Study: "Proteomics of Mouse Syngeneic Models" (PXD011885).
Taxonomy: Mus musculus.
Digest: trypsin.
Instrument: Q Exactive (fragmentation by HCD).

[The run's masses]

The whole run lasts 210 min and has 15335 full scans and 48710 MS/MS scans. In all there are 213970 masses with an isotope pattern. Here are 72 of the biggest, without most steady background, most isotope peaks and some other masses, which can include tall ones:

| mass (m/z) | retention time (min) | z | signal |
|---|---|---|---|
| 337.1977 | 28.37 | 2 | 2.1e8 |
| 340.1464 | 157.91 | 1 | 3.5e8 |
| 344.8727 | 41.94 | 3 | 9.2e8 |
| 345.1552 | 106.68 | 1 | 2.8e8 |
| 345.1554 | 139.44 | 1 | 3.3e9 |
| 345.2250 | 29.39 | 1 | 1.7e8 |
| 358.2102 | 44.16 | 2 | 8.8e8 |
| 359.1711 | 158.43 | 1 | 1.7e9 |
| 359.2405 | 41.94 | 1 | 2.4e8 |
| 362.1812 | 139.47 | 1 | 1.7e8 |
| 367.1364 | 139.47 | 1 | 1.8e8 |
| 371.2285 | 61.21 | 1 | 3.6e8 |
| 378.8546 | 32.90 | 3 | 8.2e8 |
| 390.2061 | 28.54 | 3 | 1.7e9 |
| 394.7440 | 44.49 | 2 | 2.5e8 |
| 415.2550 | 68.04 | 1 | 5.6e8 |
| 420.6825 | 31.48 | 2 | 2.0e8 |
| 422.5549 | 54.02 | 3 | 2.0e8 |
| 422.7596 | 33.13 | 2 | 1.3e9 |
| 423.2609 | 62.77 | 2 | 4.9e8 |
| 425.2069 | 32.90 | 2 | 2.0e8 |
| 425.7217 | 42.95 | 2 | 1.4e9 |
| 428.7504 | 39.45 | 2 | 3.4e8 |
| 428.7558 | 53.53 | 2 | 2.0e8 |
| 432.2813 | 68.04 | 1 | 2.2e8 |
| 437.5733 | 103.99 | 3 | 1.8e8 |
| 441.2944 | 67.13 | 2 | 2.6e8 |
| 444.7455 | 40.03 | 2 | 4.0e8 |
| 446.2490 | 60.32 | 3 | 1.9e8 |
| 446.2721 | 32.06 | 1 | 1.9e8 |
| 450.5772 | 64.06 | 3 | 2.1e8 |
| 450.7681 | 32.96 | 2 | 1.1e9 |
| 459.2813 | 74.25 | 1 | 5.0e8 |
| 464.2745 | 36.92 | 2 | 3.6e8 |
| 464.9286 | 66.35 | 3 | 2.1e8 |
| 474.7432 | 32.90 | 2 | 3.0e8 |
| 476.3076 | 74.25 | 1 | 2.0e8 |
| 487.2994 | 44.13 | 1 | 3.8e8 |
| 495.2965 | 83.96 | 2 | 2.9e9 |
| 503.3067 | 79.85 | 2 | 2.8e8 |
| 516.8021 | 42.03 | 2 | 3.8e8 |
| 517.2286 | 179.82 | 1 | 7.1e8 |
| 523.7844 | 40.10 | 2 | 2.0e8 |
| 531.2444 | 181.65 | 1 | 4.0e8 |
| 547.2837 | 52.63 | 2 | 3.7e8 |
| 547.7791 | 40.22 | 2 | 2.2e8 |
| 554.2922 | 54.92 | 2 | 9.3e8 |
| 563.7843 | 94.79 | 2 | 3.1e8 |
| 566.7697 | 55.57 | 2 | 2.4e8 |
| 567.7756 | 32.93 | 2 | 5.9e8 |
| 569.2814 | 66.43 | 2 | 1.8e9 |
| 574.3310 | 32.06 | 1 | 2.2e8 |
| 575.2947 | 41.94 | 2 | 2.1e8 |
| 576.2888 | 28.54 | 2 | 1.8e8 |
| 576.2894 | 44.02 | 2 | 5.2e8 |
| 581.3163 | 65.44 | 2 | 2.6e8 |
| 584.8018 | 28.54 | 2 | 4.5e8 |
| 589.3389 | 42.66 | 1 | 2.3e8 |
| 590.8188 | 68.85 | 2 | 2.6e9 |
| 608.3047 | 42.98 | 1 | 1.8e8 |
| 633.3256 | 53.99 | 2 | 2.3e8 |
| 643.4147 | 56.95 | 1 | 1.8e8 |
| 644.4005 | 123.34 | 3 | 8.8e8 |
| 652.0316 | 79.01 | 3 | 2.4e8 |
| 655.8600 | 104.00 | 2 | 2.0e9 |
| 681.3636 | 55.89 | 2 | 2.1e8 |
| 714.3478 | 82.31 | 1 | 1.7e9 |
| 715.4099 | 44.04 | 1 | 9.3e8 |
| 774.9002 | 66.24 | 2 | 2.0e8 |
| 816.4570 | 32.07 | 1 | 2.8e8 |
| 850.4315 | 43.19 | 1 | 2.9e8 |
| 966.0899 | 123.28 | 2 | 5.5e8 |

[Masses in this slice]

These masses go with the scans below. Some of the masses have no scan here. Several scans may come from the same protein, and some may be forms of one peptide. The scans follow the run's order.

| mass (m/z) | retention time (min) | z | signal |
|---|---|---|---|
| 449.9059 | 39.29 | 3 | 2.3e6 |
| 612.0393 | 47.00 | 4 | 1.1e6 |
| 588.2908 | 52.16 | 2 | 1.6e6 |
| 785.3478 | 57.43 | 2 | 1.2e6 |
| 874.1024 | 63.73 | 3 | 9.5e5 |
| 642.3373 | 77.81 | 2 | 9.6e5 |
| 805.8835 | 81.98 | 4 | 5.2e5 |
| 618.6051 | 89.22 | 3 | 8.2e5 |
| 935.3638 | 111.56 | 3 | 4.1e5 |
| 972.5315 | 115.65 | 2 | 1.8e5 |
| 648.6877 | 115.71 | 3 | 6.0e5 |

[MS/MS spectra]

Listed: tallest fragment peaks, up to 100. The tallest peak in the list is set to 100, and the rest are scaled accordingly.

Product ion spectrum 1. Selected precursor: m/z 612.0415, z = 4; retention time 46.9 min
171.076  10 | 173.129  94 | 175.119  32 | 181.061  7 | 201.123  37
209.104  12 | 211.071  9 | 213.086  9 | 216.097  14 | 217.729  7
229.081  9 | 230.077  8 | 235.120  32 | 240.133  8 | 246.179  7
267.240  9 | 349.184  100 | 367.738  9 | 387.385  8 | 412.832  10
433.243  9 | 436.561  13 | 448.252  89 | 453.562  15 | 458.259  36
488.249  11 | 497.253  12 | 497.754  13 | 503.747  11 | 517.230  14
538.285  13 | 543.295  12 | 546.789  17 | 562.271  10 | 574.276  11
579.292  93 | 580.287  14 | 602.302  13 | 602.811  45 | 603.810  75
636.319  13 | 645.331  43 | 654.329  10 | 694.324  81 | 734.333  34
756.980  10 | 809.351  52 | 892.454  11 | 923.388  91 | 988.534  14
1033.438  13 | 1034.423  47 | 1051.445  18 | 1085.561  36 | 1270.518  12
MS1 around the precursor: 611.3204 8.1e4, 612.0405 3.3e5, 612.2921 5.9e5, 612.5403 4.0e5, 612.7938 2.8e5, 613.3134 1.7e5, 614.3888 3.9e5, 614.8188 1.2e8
First choice: TVKEPHAETVNTSQNDDMVSSR
Conf.: confident, 99%
Source protein: Protein ELYS (Ahctf1, Q8CJF7)
Explained peaks:
173.129 → a2
175.119 → y1
201.123 → b2
209.104 → int(HA)
216.097 → int(NT)
230.077 → int(ND)
235.120 → int(PH)
349.184 → y3
436.561 → b12³⁺
448.252 → y4
458.259 → b4
488.249 → b9-H2O²⁺
497.253 → b9²⁺
497.754 → b9²⁺ M+1
517.230 → y9-H2O²⁺
538.285 → b5-NH3
546.789 → b10²⁺
562.271 → y5-NH3
579.292 → y5
603.810 → b11²⁺
645.331 → b12-H2O²⁺
654.329 → b12²⁺
694.324 → y6
809.351 → y7
892.454 → b8
923.388 → y8
1033.438 → y9-H2O
1034.423 → y9-NH3
1051.445 → y9

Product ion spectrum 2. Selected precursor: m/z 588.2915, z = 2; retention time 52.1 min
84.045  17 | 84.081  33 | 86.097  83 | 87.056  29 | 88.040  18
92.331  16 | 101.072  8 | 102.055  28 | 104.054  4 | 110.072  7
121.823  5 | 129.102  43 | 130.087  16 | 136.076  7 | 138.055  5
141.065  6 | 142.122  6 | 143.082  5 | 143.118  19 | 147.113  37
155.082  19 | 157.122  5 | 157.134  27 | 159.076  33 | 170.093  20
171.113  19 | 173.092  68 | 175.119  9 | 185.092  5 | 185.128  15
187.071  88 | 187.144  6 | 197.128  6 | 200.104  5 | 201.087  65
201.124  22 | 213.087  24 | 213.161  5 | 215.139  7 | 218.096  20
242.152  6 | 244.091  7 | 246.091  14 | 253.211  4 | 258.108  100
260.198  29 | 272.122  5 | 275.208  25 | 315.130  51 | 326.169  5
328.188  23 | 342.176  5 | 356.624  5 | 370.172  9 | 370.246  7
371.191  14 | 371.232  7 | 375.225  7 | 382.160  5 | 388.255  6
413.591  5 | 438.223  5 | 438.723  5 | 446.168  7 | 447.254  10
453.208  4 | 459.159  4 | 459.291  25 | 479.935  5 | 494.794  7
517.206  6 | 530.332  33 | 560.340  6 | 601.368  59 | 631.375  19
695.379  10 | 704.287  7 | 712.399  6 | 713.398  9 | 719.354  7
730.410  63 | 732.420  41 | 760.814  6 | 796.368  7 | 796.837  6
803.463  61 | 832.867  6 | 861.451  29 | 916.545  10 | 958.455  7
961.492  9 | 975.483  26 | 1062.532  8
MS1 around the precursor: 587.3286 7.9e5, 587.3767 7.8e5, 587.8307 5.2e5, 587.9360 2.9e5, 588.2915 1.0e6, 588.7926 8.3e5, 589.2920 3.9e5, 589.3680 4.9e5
First choice: AENMEAAAQLK
Conf.: confident, 99%
Source protein: Protein ELYS (Ahctf1, Q8CJF7)
Explained peaks:
84.045 → imm E-H2O
84.081 → imm K-NH3
86.097 → imm L/I
87.056 → imm N
101.072 → imm Q
102.055 → imm E
104.054 → imm M
129.102 → y1-H2O
130.087 → y1-NH3
147.113 → y1
173.092 → a2
201.087 → b2
260.198 → y2
272.122 → int(EAA)
315.130 → b3
342.176 → int(AAAQ)
370.246 → y3-H2O
371.232 → y3-NH3
388.255 → y3
446.168 → b4
459.291 → y4
530.332 → y5
601.368 → y6
712.399 → y7-H2O
730.410 → y7
861.451 → y8
Another precursor seems to contribute: DAALATALGDKK (2+), giving b2 187.071, b3 258.108, y2 275.208, b4 371.191, y4 447.254, y5 560.340, y6 631.375, y7 732.420, y8 803.463, y9 916.545

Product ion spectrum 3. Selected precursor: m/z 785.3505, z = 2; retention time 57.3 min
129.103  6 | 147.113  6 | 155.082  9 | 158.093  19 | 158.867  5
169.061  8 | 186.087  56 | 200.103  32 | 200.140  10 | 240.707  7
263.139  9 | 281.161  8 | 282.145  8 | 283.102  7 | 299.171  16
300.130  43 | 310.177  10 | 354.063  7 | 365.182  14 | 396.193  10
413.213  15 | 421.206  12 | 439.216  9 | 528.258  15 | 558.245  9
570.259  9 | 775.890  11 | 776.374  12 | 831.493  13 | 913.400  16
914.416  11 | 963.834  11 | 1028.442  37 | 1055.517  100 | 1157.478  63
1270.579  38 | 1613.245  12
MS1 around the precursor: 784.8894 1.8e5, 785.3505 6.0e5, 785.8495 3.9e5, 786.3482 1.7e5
First choice: NANLEDTQNMEYK
Conf.: confident, 99%
Source protein: Protein ELYS (Ahctf1, Q8CJF7)
Explained peaks:
129.103 → y1-H2O
147.113 → y1
158.093 → a2
169.061 → b2-NH3
186.087 → b2
283.102 → b3-NH3
299.171 → int(ANL)
300.130 → b3
310.177 → y2
396.193 → b4-NH3
413.213 → b4
421.206 → y3-H2O
439.216 → y3
570.259 → y4
913.400 → y7
1028.442 → y8
1157.478 → y9
1270.579 → y10

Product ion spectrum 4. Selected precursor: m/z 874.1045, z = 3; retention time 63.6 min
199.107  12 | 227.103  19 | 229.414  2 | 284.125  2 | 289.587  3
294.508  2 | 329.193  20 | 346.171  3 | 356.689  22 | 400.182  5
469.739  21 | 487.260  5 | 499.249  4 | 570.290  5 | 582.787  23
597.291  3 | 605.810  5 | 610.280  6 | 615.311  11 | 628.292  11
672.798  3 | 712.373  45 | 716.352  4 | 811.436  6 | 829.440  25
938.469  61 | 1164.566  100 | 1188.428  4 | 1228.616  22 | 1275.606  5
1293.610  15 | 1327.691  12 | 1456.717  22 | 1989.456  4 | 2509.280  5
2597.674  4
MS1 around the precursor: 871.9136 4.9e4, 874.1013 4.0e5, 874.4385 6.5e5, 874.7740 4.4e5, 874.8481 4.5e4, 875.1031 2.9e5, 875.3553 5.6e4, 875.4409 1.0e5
First choice: KDVSQGTLPSSGAVEPEPEPQGTPGR
Conf.: probable, 90%
Source protein: Protein ELYS (Ahctf1, Q8CJF7)
Explained peaks:
199.107 → int(TP)
227.103 → b2-NH3
329.193 → y3
356.689 → y7²⁺
400.182 → int(PSSGA)
469.739 → y9²⁺
487.260 → y5
499.249 → int(PSSGAV)
570.290 → b12-H2O²⁺
582.787 → y11²⁺
597.291 → b6-H2O
605.810 → b13-H2O²⁺
610.280 → int(PEPQGT)
615.311 → b6
712.373 → y7
716.352 → b7
811.436 → b8-H2O
829.440 → b8
938.469 → y9
1164.566 → y11
1228.616 → b13
1275.606 → y12-H2O
1293.610 → y12
1327.691 → b14
1456.717 → b15

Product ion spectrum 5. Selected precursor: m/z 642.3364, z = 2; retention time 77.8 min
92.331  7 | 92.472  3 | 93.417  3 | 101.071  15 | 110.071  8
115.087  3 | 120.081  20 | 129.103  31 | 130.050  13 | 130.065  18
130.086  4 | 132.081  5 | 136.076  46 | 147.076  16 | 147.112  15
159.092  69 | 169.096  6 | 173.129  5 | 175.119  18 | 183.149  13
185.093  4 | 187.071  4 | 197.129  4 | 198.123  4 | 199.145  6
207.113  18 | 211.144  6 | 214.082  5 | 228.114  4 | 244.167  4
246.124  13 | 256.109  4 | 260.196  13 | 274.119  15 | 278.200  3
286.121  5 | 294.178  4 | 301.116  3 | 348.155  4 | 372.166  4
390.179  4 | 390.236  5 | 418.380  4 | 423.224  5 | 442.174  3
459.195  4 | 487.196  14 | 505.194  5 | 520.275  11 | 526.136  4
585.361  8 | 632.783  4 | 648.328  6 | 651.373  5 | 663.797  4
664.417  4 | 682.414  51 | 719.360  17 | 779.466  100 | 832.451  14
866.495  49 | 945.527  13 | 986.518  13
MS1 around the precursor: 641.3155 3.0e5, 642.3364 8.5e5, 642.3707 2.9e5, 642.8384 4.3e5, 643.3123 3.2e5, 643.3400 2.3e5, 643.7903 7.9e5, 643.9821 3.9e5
First choice: GSSWSPPPVEIK
Conf.: confident, 99%
Source protein: Protein ELYS (Ahctf1, Q8CJF7)
Explained peaks:
129.103 → y1-H2O
130.086 → y1-NH3
147.112 → y1
159.092 → imm W
185.093 → int(SP)
197.129 → int(PV)
214.082 → b3-H2O
246.124 → int(SW-CO)
256.109 → int(SW-H2O)
260.196 → y2
274.119 → int(SW)
294.178 → int(PPV)
390.236 → y7²⁺
423.224 → int(PPVE)
487.196 → b5-H2O
520.275 → int(PPPVE)
585.361 → y5
682.414 → y6
779.466 → y7
866.495 → y8

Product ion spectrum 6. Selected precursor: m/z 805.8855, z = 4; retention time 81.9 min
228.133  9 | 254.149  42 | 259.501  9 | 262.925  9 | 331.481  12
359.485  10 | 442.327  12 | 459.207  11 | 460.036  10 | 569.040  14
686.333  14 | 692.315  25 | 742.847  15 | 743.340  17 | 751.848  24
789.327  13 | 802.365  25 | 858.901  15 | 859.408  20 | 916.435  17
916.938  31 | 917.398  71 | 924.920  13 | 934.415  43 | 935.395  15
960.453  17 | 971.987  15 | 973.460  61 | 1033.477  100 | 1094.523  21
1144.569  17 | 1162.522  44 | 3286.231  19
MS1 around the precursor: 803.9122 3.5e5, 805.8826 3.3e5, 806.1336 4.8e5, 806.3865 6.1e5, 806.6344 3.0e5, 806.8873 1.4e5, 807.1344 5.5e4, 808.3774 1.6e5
First choice: ISAAPSDTHEIHLIGC(cam)ENLEVQNSEEEAK
Conf.: probable, 90%
Source protein: Protein ELYS (Ahctf1, Q8CJF7)
Explained peaks:
228.133 → int(NL)
254.149 → b3-H2O
459.207 → y4-NH3
686.333 → y12-H2O²⁺
692.315 → y6
789.327 → y7-NH3
916.435 → b17²⁺
916.938 → b17²⁺ M+1
917.398 → y8-NH3
924.920 → y16²⁺
934.415 → y8
973.460 → b18²⁺
1033.477 → y9
1094.523 → b20²⁺
1162.522 → y10

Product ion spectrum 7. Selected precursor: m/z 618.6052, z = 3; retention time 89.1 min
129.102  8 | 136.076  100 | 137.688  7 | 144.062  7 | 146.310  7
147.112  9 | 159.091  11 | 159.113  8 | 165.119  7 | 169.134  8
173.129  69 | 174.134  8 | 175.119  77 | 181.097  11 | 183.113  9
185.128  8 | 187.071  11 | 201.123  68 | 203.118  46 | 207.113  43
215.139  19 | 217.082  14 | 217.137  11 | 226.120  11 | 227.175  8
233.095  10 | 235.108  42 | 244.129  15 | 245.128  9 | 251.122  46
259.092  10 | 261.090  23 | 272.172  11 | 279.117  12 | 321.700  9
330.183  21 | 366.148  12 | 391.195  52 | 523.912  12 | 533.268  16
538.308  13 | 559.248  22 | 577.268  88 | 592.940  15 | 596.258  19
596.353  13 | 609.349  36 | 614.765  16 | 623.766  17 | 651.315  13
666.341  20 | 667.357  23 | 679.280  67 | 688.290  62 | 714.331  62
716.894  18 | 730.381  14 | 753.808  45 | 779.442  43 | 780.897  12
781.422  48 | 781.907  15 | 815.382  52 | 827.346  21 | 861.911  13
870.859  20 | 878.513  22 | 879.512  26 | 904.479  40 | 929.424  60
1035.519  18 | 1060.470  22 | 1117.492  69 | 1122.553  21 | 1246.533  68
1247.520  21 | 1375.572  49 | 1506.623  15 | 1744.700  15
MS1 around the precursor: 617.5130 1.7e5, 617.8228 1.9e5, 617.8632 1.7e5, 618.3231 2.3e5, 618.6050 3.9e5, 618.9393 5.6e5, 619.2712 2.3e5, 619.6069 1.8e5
First choice: ISFMEEGMNTHWTDR
Conf.: confident, 99%
Source protein: Protein ELYS (Ahctf1, Q8CJF7)
Explained peaks:
159.091 → imm W
173.129 → a2
174.134 → a2 M+1
175.119 → y1
183.113 → b2-H2O
187.071 → int(EG)
201.123 → b2
207.113 → int(SF-CO)
217.082 → int(TD)
233.095 → int(ME-CO)
235.108 → int(SF)
251.122 → int(FM-CO)
259.092 → int(EE)
261.090 → int(ME)
279.117 → int(FM)
330.183 → b3-H2O
366.148 → int(SFM)
391.195 → y3
559.248 → y9²⁺
577.268 → y4
614.765 → y10-H2O²⁺
623.766 → y10²⁺
679.280 → y11-H2O²⁺
688.290 → y11²⁺
714.331 → y5
753.808 → y12²⁺
815.382 → y6
827.346 → y13²⁺
870.859 → y14²⁺
929.424 → y7
1060.470 → y8
1117.492 → y9
1246.533 → y10
1375.572 → y11
1506.623 → y12

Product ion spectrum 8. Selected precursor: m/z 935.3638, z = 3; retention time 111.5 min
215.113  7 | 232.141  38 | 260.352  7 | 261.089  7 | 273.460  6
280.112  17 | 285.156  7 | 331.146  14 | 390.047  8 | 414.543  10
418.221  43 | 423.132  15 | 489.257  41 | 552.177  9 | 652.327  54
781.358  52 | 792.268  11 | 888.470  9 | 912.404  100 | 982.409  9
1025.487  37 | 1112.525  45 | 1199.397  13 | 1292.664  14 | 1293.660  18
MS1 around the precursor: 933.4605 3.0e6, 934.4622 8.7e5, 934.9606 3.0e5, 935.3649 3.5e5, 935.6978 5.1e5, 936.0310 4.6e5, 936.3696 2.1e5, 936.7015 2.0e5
First choice: C(cam)FDEGGGSGSYDDGC(cam)QSLMEYAWGR
Conf.: probable, 90%
Source protein: p53 apoptosis effector related to PMP-22 (Perp, Q9JK95)
Explained peaks:
215.113 → y2-NH3
232.141 → y2
261.089 → int(ME)
280.112 → a2
418.221 → y3
423.132 → b3
489.257 → y4
552.177 → b4
652.327 → y5
781.358 → y6
792.268 → b8-H2O
912.404 → y7
1025.487 → y8
1112.525 → y9

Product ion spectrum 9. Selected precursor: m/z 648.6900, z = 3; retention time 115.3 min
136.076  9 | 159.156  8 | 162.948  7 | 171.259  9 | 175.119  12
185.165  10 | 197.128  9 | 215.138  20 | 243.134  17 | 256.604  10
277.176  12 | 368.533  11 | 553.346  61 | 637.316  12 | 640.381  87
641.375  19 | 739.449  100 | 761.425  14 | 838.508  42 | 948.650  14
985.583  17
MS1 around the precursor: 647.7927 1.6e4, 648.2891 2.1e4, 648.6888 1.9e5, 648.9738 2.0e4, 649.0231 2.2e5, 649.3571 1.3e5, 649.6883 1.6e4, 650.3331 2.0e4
First choice: ELVSDLSSQFVVSPPALR
Conf.: probable, 85%
Source protein: Protein ELYS (Ahctf1, Q8CJF7)
Explained peaks:
175.119 → y1
215.138 → a2
243.134 → b2
277.176 → y5²⁺
553.346 → y5
640.381 → y6
739.449 → y7
838.508 → y8
985.583 → y9

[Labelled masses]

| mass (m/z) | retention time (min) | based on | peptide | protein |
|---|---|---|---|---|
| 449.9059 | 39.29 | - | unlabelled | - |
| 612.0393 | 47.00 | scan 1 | TVKEPHAETVNTSQNDDMVSSR | Ahctf1 |
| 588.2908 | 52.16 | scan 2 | AENMEAAAQLK | Ahctf1 |
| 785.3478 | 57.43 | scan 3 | NANLEDTQNMEYK | Ahctf1 |
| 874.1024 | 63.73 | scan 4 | KDVSQGTLPSSGAVEPEPEPQGTPGR | Ahctf1 |
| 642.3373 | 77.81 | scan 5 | GSSWSPPPVEIK | Ahctf1 |
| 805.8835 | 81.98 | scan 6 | ISAAPSDTHEIHLIGC(cam)ENLEVQNSEEEAK | Ahctf1 |
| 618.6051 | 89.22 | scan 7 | ISFMEEGMNTHWTDR | Ahctf1 |
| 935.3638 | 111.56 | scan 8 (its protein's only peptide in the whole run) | C(cam)FDEGGGSGSYDDGC(cam)QSLMEYAWGR | Perp (rests on one peptide) |
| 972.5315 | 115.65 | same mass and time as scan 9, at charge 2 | ELVSDLSSQFVVSPPALR | Ahctf1 |
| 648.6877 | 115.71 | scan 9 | ELVSDLSSQFVVSPPALR | Ahctf1 |

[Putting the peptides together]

- Scans 1, 2, 3, 4, 5, 6, 7 and 9: 8 peptides of Protein ELYS (Ahctf1, Q8CJF7). These scans cover residues 1234-1248, 1510-1538, 1713-1734, 1802-1827, 1894-1906, 2109-2137 and 2184-2195 of its 2243 residues.